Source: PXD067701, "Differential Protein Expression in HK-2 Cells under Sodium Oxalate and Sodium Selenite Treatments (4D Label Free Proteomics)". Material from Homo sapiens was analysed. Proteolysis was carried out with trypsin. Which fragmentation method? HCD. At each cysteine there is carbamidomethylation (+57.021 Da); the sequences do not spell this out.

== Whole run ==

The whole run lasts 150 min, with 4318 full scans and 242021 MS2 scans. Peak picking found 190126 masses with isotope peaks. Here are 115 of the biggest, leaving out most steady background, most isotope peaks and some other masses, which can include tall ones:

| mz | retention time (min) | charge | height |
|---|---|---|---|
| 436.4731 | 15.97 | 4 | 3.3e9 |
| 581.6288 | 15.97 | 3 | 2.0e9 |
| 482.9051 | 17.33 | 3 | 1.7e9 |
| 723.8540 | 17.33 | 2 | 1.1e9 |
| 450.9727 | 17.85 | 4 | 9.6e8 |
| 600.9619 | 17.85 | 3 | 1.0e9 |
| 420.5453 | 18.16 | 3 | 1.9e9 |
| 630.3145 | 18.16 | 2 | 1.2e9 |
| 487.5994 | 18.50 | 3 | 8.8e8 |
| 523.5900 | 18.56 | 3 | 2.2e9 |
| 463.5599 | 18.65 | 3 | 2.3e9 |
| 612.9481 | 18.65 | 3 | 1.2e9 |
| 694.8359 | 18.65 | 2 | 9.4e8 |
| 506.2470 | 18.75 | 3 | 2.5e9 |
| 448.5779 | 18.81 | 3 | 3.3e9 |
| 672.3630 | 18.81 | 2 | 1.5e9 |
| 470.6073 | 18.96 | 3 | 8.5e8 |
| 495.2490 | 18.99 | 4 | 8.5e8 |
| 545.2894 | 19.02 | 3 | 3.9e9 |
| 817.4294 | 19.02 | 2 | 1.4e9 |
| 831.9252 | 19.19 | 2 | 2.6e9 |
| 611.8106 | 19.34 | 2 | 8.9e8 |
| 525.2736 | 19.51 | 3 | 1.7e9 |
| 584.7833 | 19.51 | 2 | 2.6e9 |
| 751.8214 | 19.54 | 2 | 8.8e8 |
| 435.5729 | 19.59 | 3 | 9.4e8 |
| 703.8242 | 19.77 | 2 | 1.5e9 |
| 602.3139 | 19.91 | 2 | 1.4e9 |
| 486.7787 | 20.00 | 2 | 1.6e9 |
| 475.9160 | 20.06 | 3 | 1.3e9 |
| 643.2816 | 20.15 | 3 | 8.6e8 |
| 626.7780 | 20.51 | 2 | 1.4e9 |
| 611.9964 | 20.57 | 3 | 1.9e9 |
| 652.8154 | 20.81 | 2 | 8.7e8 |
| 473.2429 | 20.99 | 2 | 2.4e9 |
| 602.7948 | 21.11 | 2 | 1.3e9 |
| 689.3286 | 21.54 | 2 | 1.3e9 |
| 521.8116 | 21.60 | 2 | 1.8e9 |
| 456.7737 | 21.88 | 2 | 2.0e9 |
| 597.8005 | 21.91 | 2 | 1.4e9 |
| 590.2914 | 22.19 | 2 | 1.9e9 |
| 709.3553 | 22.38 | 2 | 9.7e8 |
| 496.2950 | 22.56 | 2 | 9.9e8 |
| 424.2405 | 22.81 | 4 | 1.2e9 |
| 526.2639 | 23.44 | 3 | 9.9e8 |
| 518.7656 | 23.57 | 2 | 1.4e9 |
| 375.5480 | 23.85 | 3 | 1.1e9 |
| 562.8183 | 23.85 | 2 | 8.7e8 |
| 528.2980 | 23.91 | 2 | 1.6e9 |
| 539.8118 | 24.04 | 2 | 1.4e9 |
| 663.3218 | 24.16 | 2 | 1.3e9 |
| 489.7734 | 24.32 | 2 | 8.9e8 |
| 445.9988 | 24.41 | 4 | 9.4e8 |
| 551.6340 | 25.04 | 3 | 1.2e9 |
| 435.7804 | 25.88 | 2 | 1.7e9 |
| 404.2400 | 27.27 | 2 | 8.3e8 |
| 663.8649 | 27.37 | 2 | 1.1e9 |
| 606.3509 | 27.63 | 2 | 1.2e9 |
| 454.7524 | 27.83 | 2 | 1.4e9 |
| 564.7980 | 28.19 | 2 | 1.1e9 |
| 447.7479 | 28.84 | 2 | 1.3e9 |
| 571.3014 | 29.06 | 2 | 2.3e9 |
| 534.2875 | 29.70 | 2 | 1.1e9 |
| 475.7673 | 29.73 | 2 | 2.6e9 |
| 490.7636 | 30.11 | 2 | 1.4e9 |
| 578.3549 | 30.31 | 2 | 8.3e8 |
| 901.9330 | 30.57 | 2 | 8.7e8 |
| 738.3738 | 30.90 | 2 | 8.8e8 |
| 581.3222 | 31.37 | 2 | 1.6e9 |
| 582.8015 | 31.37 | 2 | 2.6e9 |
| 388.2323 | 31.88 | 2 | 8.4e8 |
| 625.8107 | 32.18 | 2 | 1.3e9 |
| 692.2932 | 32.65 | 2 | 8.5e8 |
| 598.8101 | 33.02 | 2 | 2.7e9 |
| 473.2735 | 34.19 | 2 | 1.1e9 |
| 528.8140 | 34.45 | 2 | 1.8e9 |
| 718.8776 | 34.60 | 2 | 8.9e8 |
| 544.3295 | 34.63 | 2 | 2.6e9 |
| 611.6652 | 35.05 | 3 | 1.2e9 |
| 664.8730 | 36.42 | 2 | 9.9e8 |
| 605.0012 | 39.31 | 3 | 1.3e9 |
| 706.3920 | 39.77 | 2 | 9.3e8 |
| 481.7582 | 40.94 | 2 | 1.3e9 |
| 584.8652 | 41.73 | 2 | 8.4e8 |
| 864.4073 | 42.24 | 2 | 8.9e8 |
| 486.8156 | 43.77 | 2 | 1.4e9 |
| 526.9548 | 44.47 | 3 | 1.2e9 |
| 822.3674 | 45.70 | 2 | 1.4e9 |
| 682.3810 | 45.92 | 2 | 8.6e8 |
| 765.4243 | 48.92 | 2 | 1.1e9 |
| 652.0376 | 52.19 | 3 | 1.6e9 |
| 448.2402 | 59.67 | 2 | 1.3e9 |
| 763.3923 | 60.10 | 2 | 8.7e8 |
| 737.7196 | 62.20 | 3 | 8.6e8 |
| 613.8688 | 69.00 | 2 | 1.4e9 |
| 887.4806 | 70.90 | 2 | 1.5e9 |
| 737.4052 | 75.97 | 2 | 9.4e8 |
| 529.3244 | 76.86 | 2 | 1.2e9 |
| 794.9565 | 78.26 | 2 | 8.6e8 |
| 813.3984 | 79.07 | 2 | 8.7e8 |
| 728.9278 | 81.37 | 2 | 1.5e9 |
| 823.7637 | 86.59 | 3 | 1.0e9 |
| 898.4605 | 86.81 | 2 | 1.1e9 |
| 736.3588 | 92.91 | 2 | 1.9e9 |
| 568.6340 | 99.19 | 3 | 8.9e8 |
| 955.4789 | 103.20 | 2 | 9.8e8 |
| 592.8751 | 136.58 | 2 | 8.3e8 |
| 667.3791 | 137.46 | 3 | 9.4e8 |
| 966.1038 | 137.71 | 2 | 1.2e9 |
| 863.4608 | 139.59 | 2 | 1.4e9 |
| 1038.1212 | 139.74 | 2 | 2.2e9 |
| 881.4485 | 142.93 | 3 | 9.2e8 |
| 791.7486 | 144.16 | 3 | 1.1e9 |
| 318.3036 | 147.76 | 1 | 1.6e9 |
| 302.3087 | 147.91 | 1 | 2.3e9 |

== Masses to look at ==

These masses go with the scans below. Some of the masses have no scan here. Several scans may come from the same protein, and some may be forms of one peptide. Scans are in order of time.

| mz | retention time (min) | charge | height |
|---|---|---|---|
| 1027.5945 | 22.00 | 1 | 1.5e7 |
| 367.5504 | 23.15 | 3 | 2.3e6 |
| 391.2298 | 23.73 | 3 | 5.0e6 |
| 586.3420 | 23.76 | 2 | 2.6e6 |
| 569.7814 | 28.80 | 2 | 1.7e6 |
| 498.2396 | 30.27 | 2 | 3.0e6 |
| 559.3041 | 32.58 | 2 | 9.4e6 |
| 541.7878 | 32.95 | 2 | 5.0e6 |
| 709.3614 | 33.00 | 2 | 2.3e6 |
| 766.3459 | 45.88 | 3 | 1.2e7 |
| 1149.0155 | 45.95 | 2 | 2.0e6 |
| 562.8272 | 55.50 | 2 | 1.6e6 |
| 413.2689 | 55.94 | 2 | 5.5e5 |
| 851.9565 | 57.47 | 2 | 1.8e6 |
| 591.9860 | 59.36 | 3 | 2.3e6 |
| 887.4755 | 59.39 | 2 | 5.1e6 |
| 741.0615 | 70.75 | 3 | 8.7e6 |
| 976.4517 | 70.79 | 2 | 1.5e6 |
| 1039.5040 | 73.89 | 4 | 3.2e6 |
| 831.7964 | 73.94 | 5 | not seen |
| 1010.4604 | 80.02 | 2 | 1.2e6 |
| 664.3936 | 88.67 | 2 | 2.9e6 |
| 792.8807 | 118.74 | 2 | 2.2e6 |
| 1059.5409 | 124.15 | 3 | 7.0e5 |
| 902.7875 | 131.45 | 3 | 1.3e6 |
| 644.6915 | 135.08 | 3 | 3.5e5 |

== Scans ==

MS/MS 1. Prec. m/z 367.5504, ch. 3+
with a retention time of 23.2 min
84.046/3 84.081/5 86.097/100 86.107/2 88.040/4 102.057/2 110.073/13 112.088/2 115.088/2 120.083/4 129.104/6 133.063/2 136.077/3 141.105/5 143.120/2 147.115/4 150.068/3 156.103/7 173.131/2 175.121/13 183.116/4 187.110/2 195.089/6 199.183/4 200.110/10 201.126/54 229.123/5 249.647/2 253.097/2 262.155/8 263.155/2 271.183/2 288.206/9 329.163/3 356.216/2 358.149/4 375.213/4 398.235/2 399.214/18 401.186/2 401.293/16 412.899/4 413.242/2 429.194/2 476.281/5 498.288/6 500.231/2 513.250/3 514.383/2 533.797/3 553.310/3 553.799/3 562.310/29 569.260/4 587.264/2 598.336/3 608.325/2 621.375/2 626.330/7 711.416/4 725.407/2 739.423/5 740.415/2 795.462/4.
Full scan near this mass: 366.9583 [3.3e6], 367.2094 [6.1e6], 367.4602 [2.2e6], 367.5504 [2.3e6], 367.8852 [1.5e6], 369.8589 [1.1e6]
Ions assigned: 86.10 L/I immonium | 110.07 H immonium | 112.09 R-NH3 immonium | 136.08 Y immonium | 175.12 y1+ | 195.09 b2+ | 271.18 y2-NH3+ | 288.21 y2+ | 401.29 y3+ | 429.19 b4+ | 500.23 b5+ | 587.26 b6+
Peptide matches: {"GHYAASIIIR": 0.98}
Protein: Adenosine kinase (ADK, P55263)

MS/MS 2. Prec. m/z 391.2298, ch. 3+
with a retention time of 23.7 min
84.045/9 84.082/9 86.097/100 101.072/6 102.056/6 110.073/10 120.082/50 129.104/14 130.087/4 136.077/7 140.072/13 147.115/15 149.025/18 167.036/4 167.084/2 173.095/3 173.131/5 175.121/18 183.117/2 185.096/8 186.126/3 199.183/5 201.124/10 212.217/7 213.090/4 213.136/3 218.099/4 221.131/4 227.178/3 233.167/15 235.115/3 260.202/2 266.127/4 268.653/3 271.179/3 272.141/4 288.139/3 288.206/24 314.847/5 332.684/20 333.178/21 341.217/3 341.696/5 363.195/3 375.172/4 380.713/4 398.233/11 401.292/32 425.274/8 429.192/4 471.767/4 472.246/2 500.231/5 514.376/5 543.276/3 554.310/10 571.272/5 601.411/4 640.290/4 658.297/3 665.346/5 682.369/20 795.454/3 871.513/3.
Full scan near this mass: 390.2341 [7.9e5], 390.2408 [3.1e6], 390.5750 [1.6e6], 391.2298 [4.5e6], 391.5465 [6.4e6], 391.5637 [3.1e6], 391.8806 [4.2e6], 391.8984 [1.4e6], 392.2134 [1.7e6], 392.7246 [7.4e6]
Compared with scan 1, the neutral mass is about 71.04 Da heavier. The peaks in common include that scan's y1+, y2+ and y3+. Shifted by that mass: that scan's b2+ to 266.13 (b3+ here), b4+ to 500.23 (b5+ here), b5+ to 571.27 (b6+ here), b6+ to 658.30 (b7+ here).
Ions assigned: 86.10 L/I immonium | 101.07 a2+ | 110.07 H immonium | 136.08 Y immonium | 175.12 y1+ | 266.13 b3+ | 271.18 y2-NH3+ | 288.21 y2+ | 401.29 y3+ | 429.19 b4+ | 500.23 b5+ | 514.38 y4+ | 543.28 a6+ | 571.27 b6+ | 601.41 y5+ | 640.29 b7-H2O+ | 658.30 b7+
Peptide matches: {"AGHYAASIIIR": 0.99}
Protein: Adenosine kinase (ADK, P55263)

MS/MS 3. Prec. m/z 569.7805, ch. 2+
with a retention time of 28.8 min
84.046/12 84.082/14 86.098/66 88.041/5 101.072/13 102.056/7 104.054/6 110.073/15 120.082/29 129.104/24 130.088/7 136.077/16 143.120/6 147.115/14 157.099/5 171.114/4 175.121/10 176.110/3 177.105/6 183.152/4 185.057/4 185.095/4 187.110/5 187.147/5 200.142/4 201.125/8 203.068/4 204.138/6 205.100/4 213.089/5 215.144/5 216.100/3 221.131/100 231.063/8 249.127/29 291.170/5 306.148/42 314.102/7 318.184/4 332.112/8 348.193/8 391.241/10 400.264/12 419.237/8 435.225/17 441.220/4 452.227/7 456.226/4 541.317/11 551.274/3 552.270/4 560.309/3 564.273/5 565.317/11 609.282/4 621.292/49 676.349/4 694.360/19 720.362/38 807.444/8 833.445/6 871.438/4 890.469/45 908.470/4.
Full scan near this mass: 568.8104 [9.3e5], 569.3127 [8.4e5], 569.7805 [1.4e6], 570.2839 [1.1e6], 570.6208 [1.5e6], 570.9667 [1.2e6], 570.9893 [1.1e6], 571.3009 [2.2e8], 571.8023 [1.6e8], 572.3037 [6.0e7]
Ions assigned: 84.05 E-H2O immonium | 86.10 L/I immonium | 88.04 a1+ | 102.06 E immonium | 136.08 Y immonium | 175.12 y1+ | 203.07 a2+ | 231.06 b2+ | 314.10 b3-H2O+ | 332.11 b3+ | 452.23 y3+ | 565.32 y4+ | 676.35 y5-H2O+ | 694.36 y5+ | 807.44 y6+ | 890.47 y7-H2O+
Peptide matches: {"DDTLELYNR": 0.99}
Protein: YLP motif-containing protein 1 (YLPM1, P49750)

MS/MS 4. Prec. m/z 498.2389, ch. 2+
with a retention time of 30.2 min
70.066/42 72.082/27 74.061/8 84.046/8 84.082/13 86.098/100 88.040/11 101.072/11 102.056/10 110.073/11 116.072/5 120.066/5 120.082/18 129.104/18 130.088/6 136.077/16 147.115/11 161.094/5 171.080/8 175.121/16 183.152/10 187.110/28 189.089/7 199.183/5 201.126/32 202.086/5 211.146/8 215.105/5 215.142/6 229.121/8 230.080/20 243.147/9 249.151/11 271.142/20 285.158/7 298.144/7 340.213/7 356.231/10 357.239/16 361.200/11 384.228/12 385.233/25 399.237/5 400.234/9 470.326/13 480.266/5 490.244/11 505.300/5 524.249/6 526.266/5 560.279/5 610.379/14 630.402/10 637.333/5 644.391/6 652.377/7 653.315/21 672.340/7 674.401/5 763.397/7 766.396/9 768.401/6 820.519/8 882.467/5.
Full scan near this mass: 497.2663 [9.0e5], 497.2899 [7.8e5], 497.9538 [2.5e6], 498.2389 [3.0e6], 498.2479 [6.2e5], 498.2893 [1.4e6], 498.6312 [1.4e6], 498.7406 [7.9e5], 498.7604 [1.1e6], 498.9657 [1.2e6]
Ions assigned: 84.05 E-H2O immonium | 86.10 L/I immonium | 88.04 a1+ | 102.06 E immonium | 136.08 Y immonium | 175.12 y1+ | 202.09 a2+ | 230.08 b2+ | 361.20 y2+ | 490.24 y3+ | 653.32 y4+ | 766.40 y5+
Peptide matches: {"DNIYEWR": 0.85, "another sequence or form": 0.15}
Protein: Ubiquitin-conjugating enzyme E2 E1 (UBE2E1, P51965) (or a close relative)

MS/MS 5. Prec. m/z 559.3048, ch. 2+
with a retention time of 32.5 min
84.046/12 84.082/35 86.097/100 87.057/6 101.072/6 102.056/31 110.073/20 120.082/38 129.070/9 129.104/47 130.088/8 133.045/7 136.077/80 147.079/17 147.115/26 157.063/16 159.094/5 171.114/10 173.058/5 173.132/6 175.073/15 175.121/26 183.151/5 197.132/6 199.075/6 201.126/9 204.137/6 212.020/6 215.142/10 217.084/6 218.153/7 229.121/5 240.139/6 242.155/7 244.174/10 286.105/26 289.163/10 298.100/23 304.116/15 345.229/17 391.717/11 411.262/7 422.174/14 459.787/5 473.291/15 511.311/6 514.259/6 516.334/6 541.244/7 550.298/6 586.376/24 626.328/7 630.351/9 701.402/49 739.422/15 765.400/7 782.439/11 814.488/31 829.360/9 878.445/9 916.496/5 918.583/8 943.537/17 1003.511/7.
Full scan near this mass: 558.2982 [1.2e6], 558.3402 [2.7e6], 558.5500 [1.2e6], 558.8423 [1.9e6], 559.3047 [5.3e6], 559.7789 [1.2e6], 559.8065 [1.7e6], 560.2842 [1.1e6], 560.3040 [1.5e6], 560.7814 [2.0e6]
Ions assigned: 84.05 E-H2O immonium | 86.10 L/I immonium | 101.07 Q immonium | 102.06 E immonium | 147.08 a2+ | 157.06 b2-H2O+ | 175.07 b2+ | 175.12 y1+ | 286.11 b3-H2O+ | 304.12 b3+ | 345.23 y3+ | 473.29 y4+ | 550.30 prec-H2O++ | 586.38 y5+ | 701.40 y6+ | 814.49 y7+ | 943.54 y8+
Peptide matches: {"SSELDLQGIR": 0.99}
Protein: Protein canopy homolog 2 (CNPY2, Q9Y2B0)

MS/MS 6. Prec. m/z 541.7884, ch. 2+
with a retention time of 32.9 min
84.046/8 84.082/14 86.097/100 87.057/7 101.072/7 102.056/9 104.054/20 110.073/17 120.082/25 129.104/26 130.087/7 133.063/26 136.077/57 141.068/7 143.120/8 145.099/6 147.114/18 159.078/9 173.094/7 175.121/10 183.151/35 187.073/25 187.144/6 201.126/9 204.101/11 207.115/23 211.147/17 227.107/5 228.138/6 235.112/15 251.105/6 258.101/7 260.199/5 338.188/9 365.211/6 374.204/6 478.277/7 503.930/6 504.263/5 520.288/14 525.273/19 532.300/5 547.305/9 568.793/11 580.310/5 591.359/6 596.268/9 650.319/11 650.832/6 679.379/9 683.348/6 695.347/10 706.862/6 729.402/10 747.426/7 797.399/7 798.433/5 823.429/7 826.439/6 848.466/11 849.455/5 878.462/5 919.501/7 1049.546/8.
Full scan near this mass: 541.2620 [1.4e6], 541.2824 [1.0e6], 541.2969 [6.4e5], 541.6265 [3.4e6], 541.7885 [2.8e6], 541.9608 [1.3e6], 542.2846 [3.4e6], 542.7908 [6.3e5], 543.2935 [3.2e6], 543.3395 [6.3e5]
Ions assigned: 84.05 E-H2O immonium | 84.08 K-NH3 immonium | 86.10 L/I immonium | 101.07 Q immonium | 102.06 E immonium | 104.05 M immonium | 129.10 y1-H2O+ | 130.09 y1-NH3+ | 136.08 Y immonium | 147.11 y1+ | 207.12 a2+ | 235.11 b2+ | 260.20 y2+ | 478.28 y4+ | 591.36 y5+ | 848.47 y7+ | 919.50 y8+
Peptide matches: {"YAEQLSMLK": 0.90}
Protein: Nuclear mitotic apparatus protein 1 (NUMA1, Q14980)

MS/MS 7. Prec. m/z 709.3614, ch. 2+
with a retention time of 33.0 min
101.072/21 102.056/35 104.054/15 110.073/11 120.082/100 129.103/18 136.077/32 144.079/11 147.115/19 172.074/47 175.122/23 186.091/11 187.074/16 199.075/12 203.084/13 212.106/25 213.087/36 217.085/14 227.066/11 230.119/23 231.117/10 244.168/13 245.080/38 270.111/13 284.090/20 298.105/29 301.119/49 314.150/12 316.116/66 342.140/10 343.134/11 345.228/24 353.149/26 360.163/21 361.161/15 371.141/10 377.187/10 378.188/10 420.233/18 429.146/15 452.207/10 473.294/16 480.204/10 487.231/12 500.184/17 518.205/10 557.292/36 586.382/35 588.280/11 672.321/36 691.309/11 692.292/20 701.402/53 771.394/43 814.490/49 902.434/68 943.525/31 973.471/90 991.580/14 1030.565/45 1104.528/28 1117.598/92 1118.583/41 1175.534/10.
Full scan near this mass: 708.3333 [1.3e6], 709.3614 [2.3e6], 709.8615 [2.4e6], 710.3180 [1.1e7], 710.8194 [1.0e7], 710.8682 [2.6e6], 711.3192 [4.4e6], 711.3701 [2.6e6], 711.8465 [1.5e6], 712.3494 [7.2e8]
Compared with scan 5, this peptide measures about 300.11 Da heavier. The peaks in common include scan 5's y1+, y3+, y4+, y5+, y6+, y7+ and y8+.
Ions assigned: 101.07 Q immonium | 102.06 E immonium | 144.08 a2+ | 172.07 b2+ | 175.12 y1+ | 284.09 b3-NH3+ | 301.12 b3+ | 345.23 y3+ | 473.29 y4+ | 586.38 y5+ | 701.40 y6+ | 814.49 y7+ | 943.53 y8+ | 1030.57 y9+ | 1117.60 y10+
Peptide matches: {"NGESSELDLQGIR": 0.99}
Protein: Protein canopy homolog 2 (CNPY2, Q9Y2B0)
Probably mixed in: EDAMAMVDHCLK [z=2] - 147.12 y1+ | 245.08 b2+ | 316.12 b3+ | 420.23 y3+ | 557.29 y4+ | 672.32 y5+ | 771.39 y6+ | 902.43 y7+ | 973.47 y8+

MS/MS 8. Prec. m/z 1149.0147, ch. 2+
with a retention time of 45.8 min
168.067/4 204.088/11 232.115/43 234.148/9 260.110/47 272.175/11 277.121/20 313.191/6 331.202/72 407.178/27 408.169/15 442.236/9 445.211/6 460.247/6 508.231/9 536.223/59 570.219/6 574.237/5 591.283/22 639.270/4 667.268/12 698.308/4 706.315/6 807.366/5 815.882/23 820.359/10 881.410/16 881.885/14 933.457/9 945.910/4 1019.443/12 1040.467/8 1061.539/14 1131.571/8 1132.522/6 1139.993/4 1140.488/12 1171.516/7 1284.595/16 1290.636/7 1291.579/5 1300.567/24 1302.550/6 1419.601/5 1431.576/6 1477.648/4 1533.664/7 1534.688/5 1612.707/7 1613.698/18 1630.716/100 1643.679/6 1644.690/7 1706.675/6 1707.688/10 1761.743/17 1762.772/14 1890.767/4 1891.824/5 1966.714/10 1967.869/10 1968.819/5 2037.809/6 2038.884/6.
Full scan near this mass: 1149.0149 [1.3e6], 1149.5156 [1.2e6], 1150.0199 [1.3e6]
Ions assigned: 232.12 a2+ | 234.15 y2+ | 260.11 b2+ | 277.12 internal FE | 313.19 y3-H2O+ | 331.20 y3+ | 407.18 b3+ | 442.24 y4-H2O+ | 460.25 y4+ | 508.23 a4+ | 536.22 b4+ | 570.22 internal PNEND | 591.28 y5+ | 639.27 a5+ | 667.27 b5+ | 706.32 y6+ | 807.37 y14-NH3++ | 815.88 y14++ | 820.36 y7+ | 881.41 y15++ | 933.46 y8+ | 945.91 y16++ | 1019.44 y17++ | 1061.54 y9+ | 1139.99 prec-H2O++ | 1140.49 prec-NH3++ | 1290.64 y11+ | 1477.65 b12+ | 1612.71 y14-H2O+ | 1613.70 y14-NH3+ | 1630.72 y14+
Peptide matches: {"CVFEMPNENDKLNDMEPSK": 0.99}
Protein: Vesicle-associated membrane protein-associated protein A (VAPA, Q9P0L0)

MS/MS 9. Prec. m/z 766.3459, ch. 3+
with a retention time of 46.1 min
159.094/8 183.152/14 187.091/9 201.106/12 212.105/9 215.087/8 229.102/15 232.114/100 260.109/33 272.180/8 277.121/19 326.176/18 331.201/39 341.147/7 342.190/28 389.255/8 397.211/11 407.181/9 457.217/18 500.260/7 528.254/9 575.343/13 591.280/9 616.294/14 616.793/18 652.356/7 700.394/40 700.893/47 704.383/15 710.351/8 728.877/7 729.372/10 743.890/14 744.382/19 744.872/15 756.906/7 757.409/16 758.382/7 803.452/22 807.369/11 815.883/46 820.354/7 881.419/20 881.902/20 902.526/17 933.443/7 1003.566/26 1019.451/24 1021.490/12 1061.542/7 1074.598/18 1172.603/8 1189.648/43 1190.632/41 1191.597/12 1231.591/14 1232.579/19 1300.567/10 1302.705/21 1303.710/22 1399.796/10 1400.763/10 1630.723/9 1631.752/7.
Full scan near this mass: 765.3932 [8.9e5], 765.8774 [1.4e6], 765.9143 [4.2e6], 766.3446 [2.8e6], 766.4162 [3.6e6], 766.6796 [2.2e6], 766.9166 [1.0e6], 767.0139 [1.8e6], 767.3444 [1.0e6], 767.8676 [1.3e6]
Same neutral mass as scan 8, in a different charge state and at about the same time. Recurring here: that scan's y3+, y5+, y7+, y8+, y9+, y14+, y14++ and y17++.
Ions assigned: 232.11 a2+ | 260.11 b2+ | 331.20 y3+ | 341.15 internal PNE | 407.18 b3+ | 591.28 y5+ | 807.37 y14-NH3++ | 815.88 y14++ | 820.35 y7+ | 933.44 y8+ | 1019.45 y17++ | 1061.54 y9+ | 1630.72 y14+
Peptide matches: {"CVFEMPNENDKLNDMEPSK": 0.90}
Protein: Vesicle-associated membrane protein-associated protein A (VAPA, Q9P0L0)

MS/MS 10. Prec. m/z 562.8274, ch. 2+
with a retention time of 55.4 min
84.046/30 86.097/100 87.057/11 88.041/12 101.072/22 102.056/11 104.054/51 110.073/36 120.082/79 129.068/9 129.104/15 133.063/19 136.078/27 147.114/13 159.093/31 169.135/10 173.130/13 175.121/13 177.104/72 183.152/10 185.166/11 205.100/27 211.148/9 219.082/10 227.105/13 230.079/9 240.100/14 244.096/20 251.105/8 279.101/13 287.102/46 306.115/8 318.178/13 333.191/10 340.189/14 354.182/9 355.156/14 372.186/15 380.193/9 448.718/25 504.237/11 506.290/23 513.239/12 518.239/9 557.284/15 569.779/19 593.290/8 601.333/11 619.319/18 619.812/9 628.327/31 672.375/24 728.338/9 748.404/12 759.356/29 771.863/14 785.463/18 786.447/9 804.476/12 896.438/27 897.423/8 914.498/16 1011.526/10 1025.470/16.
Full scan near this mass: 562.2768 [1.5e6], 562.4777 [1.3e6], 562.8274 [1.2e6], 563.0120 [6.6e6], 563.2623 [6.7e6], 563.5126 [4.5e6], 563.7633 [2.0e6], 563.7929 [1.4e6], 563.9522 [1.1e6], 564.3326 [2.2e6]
Ions assigned: 84.05 E-H2O immonium | 86.10 L/I immonium | 88.04 D immonium | 102.06 E immonium | 175.12 y1+ | 183.15 a2+ | 211.15 b2+ | 340.19 b3+ | 506.29 b5-H2O+ | 601.33 y5+ | 672.38 y6+ | 785.46 y7+ | 914.50 y8+
Peptide matches: {"LPELALDTPR": 0.80, "another sequence or form": 0.20}
Protein: Programmed cell death protein 4 (PDCD4, Q53EL6), if the peptide is right

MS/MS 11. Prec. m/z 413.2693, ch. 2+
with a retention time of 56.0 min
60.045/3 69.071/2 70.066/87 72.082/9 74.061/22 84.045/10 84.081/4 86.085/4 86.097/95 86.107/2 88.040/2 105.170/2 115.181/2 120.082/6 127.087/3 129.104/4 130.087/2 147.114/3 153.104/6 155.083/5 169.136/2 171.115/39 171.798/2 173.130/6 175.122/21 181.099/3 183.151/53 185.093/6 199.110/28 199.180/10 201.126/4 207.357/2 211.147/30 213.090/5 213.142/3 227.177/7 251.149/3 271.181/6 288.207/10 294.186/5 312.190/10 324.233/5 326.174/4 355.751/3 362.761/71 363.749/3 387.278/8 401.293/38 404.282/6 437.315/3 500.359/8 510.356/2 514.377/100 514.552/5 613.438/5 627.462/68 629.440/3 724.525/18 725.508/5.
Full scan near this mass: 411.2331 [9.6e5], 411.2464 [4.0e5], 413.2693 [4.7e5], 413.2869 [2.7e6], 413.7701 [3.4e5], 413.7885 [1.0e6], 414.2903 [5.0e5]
Ions assigned: 70.07 P immonium | 72.08 V immonium | 86.10 L/I immonium | 88.04 a1+ | 175.12 y1+ | 185.09 a2+ | 213.09 b2+ | 271.18 y2-NH3+ | 288.21 y2+ | 324.23 internal PLI | 326.17 b3+ | 355.75 y6++ | 387.28 y3+ | 500.36 y4+ | 613.44 y5+
Peptide matches: {"DPLIVLR": 0.80, "another sequence or form": 0.20}
Protein: Integrator complex subunit 2 (INTS2, Q9H0H0), if the peptide is right

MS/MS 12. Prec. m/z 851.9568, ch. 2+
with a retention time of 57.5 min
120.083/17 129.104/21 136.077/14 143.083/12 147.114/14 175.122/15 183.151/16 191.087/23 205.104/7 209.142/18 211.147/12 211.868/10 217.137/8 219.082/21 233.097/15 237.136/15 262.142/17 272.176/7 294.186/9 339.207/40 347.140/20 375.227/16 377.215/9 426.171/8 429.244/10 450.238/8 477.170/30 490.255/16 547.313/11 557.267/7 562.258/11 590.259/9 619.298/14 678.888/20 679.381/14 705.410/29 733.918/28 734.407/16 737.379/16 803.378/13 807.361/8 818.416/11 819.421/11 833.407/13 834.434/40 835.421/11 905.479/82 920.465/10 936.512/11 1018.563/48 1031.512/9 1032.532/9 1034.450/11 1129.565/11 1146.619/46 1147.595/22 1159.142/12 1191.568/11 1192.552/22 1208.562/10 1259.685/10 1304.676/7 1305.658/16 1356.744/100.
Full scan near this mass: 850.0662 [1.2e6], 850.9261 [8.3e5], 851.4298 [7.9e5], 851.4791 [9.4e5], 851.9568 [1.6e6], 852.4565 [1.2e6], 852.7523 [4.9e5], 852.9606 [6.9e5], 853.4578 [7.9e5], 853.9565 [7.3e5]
Ions assigned: 175.12 y1+ | 191.09 a2+ | 219.08 b2+ | 347.14 b3+ | 377.22 y3+ | 547.31 y5+ | 557.27 b5+ | 678.89 y13++ | 734.41 y14-NH3++ | 834.43 y8+ | 905.48 y9+ | 1018.56 y10+ | 1129.57 y11-NH3+ | 1146.62 y11+ | 1259.69 y12+ | 1356.74 y13+
Peptide matches: {"SMQPIQIAEGTGITTR": 0.99}
Protein: Nuclear mitotic apparatus protein 1 (NUMA1, Q14980)

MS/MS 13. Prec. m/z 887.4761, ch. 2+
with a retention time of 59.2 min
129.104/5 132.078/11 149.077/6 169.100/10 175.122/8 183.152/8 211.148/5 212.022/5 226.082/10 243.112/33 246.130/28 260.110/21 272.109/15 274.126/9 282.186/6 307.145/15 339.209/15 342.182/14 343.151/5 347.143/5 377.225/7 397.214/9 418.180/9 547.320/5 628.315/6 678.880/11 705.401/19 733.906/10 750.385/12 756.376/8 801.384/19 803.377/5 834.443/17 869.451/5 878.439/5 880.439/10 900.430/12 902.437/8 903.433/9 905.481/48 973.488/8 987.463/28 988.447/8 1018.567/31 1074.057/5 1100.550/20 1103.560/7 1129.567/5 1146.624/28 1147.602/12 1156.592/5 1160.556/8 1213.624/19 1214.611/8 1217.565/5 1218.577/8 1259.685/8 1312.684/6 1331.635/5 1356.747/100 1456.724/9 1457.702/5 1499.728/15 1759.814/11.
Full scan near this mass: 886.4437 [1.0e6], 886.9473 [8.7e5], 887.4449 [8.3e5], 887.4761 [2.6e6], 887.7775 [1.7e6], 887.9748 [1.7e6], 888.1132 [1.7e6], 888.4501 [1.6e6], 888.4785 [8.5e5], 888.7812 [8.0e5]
Relative to scan 12, the neutral mass is about 71.04 Da heavier. Shared peaks include that scan's y5+, y8+, y9+, y10+, y11+, y12+, y13+ and y13++. Moved by the same mass: that scan's b3+ to 418.18 (b4+ here), b5+ to 628.32 (b6+ here).
Ions assigned: 175.12 y1+ | 183.15 internal PI-CO | 211.15 internal PI | 260.11 internal MQ | 272.11 b3-H2O+ | 347.14 internal SMQ | 418.18 b4+ | 547.32 y5+ | 628.32 b6+ | 678.88 y13++ | 705.40 y7+ | 733.91 y14-H2O++ | 756.38 b7+ | 834.44 y8+ | 869.45 b8+ | 878.44 prec-H2O++ | 905.48 y9+ | 1018.57 y10+ | 1129.57 y11-NH3+ | 1146.62 y11+ | 1259.69 y12+ | 1356.75 y13+
Peptide matches: {"ASMQPIQIAEGTGITTR": 0.99}
Protein: Nuclear mitotic apparatus protein 1 (NUMA1, Q14980)
Probably mixed in: NQVTCLSVSTDGSVLLSGSHDETVR [z=3] - 243.11 b2+ | 342.18 b3+ | 803.38 b7+ | 900.43 y8+ | 987.46 y9+ | 1100.55 y10+ | 1213.62 y11+

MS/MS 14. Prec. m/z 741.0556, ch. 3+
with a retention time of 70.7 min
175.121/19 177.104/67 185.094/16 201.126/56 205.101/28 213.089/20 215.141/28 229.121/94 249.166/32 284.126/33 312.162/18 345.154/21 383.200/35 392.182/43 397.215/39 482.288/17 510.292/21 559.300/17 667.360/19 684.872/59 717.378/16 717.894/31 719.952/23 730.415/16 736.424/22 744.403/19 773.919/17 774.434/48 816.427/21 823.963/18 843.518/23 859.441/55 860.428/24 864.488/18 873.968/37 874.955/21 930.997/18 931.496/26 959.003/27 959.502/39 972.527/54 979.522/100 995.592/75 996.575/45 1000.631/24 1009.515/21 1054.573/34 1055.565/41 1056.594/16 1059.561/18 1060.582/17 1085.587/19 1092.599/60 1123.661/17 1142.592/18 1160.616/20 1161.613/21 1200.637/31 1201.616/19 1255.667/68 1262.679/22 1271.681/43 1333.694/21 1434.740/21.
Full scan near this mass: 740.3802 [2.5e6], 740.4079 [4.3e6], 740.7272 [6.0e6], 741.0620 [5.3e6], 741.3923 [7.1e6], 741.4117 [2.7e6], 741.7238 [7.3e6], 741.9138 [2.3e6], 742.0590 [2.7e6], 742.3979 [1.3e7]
Ions assigned: none
Peptide matches: unidentified

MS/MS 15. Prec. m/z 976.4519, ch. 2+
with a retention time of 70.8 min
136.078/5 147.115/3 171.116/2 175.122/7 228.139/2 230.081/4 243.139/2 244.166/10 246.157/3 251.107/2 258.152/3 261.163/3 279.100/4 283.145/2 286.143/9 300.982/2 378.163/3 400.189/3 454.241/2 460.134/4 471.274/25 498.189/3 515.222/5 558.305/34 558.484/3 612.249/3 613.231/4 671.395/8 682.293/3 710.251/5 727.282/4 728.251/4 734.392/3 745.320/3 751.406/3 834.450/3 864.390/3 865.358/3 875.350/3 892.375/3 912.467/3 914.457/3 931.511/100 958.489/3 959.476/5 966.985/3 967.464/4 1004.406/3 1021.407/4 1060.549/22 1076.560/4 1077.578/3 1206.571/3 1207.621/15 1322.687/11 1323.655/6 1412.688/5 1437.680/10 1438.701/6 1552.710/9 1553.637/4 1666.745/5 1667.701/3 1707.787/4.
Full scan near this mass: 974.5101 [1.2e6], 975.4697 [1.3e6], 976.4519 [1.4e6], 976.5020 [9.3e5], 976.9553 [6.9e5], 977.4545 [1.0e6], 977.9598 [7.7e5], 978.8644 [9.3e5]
Ions assigned: none
Peptide matches: no reliable match

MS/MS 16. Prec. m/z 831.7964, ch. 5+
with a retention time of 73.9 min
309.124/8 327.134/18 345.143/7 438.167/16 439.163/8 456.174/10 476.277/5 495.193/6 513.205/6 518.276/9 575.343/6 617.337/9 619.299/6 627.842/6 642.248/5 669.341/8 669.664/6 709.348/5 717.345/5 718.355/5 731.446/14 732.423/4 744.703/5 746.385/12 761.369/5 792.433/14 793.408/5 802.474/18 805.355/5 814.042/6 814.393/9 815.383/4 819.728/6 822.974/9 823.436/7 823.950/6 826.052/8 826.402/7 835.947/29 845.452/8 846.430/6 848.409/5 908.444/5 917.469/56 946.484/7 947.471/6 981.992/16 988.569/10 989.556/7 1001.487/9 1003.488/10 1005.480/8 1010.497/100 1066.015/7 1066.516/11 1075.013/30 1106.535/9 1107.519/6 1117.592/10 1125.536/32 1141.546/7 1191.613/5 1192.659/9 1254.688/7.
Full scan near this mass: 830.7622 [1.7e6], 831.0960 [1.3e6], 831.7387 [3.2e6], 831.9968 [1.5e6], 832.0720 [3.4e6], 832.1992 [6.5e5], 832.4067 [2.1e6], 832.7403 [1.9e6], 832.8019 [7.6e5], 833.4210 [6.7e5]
Ions assigned: 518.28 y5+ | 617.34 y6+ | 669.34 b18+++ | 718.36 b19+++ | 746.39 y7+ | 761.37 b20+++ | 823.44 b15++ | 845.45 y8+ | 848.41 y15-H2O++ | 946.48 b17++ | 1003.49 b18++ | 1005.48 y9+ | 1106.54 y10+ | 1141.55 b20++
Peptide matches: {"KGINQHVQNGYHGIVMN(+0.98)NFECEPAFYTCVEVTAGNR": 0.35, "KGINQHVQNGYHGIVMNN(+0.98)FECEPAFYTCVEVTAGNR": 0.25, "KGINQHVQN(+0.98)GYHGIVMNNFECEPAFYTCVEVTAGNR": 0.20, "another sequence or form": 0.20}
Protein: Structural maintenance of chromosomes protein 3 (SMC3, Q9UQE7), if the peptide is right

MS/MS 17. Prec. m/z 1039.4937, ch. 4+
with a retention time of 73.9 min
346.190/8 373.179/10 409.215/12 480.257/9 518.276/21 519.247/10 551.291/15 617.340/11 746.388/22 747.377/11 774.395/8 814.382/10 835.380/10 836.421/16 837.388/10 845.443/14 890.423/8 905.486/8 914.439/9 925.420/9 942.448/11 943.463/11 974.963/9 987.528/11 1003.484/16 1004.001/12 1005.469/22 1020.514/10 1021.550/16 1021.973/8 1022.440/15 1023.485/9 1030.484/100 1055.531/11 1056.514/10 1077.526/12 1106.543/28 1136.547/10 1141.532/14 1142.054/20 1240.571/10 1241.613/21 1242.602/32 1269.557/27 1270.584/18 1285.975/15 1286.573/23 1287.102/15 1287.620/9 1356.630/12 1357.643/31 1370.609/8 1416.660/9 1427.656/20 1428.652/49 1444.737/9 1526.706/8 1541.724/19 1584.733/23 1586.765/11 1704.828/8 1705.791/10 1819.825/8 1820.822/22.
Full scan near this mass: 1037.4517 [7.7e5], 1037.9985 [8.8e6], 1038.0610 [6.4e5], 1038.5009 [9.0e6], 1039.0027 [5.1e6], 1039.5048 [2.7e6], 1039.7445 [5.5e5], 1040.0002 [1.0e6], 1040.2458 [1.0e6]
Ions assigned: 346.19 y3+ | 518.28 y5+ | 617.34 y6+ | 746.39 y7+ | 774.40 b14++ | 845.44 y8+ | 905.49 b8+ | 1003.48 b18++ | 1005.47 y9+ | 1020.51 b9+ | 1077.53 b10+ | 1106.54 y10+ | 1141.53 b20++ | 1270.58 b33+++ | 1416.66 y12+ | 1584.73 y14+
Peptide matches: {"KGINQHVQN(+0.98)GYHGIVMNNFECEPAFYTCVEVTAGNR": 0.75, "another sequence or form": 0.25}
Protein: Structural maintenance of chromosomes protein 3 (SMC3, Q9UQE7), if the peptide is right

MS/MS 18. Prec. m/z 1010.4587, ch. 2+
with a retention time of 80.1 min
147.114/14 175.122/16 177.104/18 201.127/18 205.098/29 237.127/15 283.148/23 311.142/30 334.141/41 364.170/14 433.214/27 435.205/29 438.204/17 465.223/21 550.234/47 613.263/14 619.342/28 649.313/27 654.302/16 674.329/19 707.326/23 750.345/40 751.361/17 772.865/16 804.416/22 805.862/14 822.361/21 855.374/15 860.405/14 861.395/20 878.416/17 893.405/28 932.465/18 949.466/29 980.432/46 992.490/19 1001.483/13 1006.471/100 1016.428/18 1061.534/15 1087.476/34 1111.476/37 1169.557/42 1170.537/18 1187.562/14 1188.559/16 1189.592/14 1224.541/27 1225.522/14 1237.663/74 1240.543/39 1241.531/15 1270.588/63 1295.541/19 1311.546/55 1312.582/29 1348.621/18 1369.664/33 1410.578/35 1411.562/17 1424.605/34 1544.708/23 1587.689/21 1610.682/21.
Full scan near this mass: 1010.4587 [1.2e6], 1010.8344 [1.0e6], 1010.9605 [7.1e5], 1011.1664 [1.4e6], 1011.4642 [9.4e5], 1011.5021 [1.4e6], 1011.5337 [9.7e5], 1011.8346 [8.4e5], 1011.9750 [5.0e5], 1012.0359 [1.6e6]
Ions assigned: 147.11 y1+ | 177.10 a2+ | 205.10 b2+ | 334.14 b3+ | 364.17 y3+ | 433.21 b4+ | 465.22 y4+ | 707.33 y6+ | 822.36 y7+ | 980.43 y9+ | 1111.48 y10+ | 1295.54 b12-H2O+ | 1311.55 y12+ | 1410.58 b13-NH3+ | 1424.61 y13+ | 1587.69 y14+
Peptide matches: {"GFEVYLAEMSADNQTCGK": 0.90}
Protein: YLP motif-containing protein 1 (YLPM1, P49750)

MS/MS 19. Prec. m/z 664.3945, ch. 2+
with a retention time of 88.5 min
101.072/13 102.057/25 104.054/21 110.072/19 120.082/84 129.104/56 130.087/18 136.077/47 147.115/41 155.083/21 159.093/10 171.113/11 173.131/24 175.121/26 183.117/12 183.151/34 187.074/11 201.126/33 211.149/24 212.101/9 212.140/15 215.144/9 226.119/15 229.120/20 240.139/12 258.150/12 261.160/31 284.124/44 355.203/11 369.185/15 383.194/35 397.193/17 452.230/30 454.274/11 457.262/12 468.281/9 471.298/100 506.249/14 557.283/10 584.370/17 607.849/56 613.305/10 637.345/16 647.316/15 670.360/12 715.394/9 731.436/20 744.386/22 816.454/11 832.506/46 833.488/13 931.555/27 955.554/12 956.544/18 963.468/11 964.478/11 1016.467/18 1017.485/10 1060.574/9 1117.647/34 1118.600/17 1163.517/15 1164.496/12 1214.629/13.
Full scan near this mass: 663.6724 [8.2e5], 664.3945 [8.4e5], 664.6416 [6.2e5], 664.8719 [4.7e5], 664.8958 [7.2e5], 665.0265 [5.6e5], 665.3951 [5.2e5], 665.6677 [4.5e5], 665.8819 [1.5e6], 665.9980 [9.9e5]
Ions assigned: 102.06 E immonium | 120.08 F immonium | 129.10 y1-H2O+ | 130.09 y1-NH3+ | 147.12 y1+ | 183.15 a2+ | 211.15 b2+ | 261.16 y2+ | 383.19 internal PGEV | 454.27 y4-NH3+ | 471.30 y4+ | 584.37 y5+ | 607.85 y11++ | 731.44 y6+ | 744.39 b7+ | 832.51 y7+ | 931.56 y8+ | 1117.65 y10+
Peptide matches: {"LPGEVTFLPLNK": 0.99}
Protein: Structural maintenance of chromosomes protein 3 (SMC3, Q9UQE7)

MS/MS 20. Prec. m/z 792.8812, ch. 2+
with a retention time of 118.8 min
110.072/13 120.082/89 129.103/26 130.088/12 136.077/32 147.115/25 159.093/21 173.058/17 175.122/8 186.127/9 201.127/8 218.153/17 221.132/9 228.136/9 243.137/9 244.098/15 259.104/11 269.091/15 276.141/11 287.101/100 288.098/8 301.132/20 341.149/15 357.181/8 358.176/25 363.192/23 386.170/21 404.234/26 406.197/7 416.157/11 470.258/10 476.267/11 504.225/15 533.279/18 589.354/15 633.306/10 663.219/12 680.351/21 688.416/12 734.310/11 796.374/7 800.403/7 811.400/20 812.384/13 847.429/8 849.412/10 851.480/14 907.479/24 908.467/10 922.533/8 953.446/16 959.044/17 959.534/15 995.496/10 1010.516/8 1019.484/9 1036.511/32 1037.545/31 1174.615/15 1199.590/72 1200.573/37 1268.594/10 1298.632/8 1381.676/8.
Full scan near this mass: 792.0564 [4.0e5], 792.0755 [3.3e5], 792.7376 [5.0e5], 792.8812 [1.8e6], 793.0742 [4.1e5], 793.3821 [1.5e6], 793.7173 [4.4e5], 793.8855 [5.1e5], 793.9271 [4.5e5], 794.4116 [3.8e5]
Ions assigned: 120.08 F immonium | 129.10 y1-H2O+ | 130.09 y1-NH3+ | 136.08 Y immonium | 147.12 y1+ | 159.09 W immonium | 173.06 b2+ | 201.13 y2-NH3+ | 218.15 y2+ | 228.14 internal NL | 244.10 internal EN | 259.10 a3+ | 269.09 b3-H2O+ | 287.10 b3+ | 357.18 internal ENL | 358.18 a4+ | 386.17 b4+ | 404.23 y3+ | 533.28 y4+ | 680.35 y5+ | 907.48 y7+ | 1199.59 y9+
Peptide matches: {"DGNVYENLFEWAK": 0.99}
Protein: Peroxisomal acyl-coenzyme A oxidase 1 (ACOX1, Q15067)

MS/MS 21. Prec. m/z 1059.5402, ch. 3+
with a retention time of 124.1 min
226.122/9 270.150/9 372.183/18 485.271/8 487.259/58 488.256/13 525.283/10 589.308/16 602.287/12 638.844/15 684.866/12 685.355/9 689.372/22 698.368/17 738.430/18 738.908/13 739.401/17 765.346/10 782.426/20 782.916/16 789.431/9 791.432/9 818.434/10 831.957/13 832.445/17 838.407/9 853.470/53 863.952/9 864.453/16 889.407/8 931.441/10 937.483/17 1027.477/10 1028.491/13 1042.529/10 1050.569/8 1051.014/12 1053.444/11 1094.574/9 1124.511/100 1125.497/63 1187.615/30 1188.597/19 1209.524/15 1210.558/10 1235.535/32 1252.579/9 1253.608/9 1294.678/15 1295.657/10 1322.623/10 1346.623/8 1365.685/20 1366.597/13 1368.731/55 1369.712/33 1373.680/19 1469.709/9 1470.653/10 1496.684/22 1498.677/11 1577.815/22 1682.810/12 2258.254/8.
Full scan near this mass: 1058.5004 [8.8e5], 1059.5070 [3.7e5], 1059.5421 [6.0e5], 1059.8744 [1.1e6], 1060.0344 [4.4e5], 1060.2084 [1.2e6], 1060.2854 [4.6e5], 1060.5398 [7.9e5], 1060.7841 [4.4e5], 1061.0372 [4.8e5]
Ions assigned: 372.18 y3-H2O+ | 487.26 y4+ | 589.31 b12-H2O++ | 602.29 y5+ | 638.84 b13-H2O++ | 689.37 b14-H2O++ | 698.37 b14++ | 738.43 b7+ | 738.91 b15-H2O++ | 739.40 b15-NH3++ | 765.35 y6+ | 782.43 b16-H2O++ | 782.92 b16-NH3++ | 791.43 b16++ | 831.96 b17-H2O++ | 832.45 b17-NH3++ | 853.47 b8+ | 1094.57 b11+ | 1124.51 y9+ | 1235.54 y10-NH3+ | 1252.58 y10+ | 1294.68 b13+ | 1496.68 y12+ | 1682.81 y14+
Peptide matches: {"RPNSGIIDPGSTVTVSVMLQPFDYDPNEK": 0.90}
Protein: Vesicle-associated membrane protein-associated protein A (VAPA, Q9P0L0)

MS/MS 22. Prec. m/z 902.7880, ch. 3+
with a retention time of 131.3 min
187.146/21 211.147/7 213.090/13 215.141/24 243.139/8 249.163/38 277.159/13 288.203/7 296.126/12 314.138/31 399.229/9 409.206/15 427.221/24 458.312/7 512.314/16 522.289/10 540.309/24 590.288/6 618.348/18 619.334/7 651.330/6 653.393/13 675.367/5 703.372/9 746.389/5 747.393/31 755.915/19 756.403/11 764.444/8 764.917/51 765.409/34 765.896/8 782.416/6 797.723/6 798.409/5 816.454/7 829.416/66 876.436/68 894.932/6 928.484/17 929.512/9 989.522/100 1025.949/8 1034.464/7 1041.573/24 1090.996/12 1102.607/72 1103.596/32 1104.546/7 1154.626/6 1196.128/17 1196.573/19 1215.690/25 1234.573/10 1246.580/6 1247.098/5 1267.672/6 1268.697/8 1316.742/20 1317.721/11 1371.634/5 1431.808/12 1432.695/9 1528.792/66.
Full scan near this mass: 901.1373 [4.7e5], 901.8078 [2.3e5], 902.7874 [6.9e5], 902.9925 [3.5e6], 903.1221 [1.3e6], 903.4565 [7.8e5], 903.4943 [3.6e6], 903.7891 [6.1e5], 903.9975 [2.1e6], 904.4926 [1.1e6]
Ions assigned: 187.15 a2+ | 215.14 b2+ | 288.20 y2+ | 619.33 y5+ | 829.42 y7-H2O+ | 1025.95 y17-NH3++ | 1034.46 y17++ | 1041.57 b9-H2O+ | 1091.00 y18++ | 1234.57 y11+ | 1246.58 y21++ | 1371.63 y12+
Peptide matches: {"TLTPIIQEYFEHGDTNEVAEMLR": 0.90}
Protein: Programmed cell death protein 4 (PDCD4, Q53EL6)

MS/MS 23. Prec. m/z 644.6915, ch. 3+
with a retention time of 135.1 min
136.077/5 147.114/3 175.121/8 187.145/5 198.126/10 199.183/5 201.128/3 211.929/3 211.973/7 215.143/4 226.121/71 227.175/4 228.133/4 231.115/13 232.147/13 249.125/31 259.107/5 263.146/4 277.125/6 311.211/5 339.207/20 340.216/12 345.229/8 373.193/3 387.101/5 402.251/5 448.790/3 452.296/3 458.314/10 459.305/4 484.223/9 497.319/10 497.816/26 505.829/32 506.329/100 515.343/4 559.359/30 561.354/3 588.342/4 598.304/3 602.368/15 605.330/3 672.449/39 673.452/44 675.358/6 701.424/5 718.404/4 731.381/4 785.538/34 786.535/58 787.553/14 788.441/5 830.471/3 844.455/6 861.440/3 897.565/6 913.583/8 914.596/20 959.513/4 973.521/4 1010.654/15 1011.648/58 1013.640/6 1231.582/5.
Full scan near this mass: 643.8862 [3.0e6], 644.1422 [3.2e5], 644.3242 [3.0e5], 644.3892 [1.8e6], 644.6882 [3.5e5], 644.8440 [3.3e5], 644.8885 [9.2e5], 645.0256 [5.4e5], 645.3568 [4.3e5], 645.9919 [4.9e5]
Ions assigned: 175.12 y1+ | 226.12 b2-H2O+ | 402.25 y3+ | 497.32 y4-H2O+ | 602.37 y5+ | 701.42 y6+ | 731.38 b7+ | 830.47 y7+ | 959.51 y8+ | 973.52 b9+ | 1231.58 b11+
Peptide matches: {"KN(+0.98)SLISSLEEEVSILNR": 0.40, "another sequence or form": 0.60}
Protein: Nuclear mitotic apparatus protein 1 (NUMA1, Q14980), if the peptide is right

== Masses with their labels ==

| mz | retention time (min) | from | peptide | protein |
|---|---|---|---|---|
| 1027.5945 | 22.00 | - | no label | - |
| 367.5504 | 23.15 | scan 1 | GHYAASIIIR | ADK |
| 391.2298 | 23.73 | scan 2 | AGHYAASIIIR | ADK |
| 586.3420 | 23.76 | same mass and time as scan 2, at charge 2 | AGHYAASIIIR | ADK |
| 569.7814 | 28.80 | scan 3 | DDTLELYNR | YLPM1 |
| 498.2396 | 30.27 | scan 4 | DNIYEWR | UBE2E1 (or a close relative) |
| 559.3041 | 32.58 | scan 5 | SSELDLQGIR | CNPY2 |
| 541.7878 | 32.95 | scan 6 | YAEQLSMLK | NUMA1 |
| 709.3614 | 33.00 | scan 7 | NGESSELDLQGIR | CNPY2 |
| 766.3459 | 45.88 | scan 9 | CVFEMPNENDKLNDMEPSK | VAPA |
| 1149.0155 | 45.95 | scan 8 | CVFEMPNENDKLNDMEPSK | VAPA |
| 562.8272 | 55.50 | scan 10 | LPELALDTPR (uncertain) | PDCD4, if the peptide is right |
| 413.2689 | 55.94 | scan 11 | DPLIVLR (uncertain) | INTS2, if the peptide is right |
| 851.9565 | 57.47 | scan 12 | SMQPIQIAEGTGITTR | NUMA1 |
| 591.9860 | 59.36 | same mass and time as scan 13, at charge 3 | ASMQPIQIAEGTGITTR | NUMA1 |
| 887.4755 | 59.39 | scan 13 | ASMQPIQIAEGTGITTR | NUMA1 |
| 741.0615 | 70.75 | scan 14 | no label | - |
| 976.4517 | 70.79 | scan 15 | no label | - |
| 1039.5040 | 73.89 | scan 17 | KGINQHVQN(+0.98)GYHGIVMNNFECEPAFYTCVEVTAGNR (uncertain) | SMC3, if the peptide is right |
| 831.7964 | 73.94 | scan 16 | KGINQHVQNGYHGIVMN(+0.98)NFECEPAFYTCVEVTAGNR (only a guess) | SMC3, if the peptide is right |
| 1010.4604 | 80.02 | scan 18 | GFEVYLAEMSADNQTCGK | YLPM1 |
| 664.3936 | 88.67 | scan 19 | LPGEVTFLPLNK | SMC3 |
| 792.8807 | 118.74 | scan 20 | DGNVYENLFEWAK | ACOX1 |
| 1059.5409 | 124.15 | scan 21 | RPNSGIIDPGSTVTVSVMLQPFDYDPNEK | VAPA |
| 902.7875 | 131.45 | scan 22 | TLTPIIQEYFEHGDTNEVAEMLR | PDCD4 |
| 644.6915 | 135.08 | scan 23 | KN(+0.98)SLISSLEEEVSILNR (only a guess) | NUMA1, if the peptide is right |

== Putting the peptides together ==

- Scans 1 and 2: 2 peptides of Adenosine kinase (ADK, P55263). These scans cover residues 339-349 of its 362 residues.
- Scans 3 and 18: 2 peptides of YLP motif-containing protein 1 (YLPM1, P49750). These scans cover residues 1236-1244 and 1952-1969 of its 2146 residues.
- Scans 5 and 7: 2 peptides of Protein canopy homolog 2 (CNPY2, Q9Y2B0). These scans cover residues 112-124 of its 182 residues.
- Scans 6, 12 and 13: 3 peptides of Nuclear mitotic apparatus protein 1 (NUMA1, Q14980). These scans cover residues 1433-1441 and 1968-1984 of its 2115 residues. Scan 23 may belong here too.
- Scans 8, 9 and 21: 2 peptides of Vesicle-associated membrane protein-associated protein A (VAPA, Q9P0L0). These scans cover residues 62-90 and 128-146 of its 249 residues.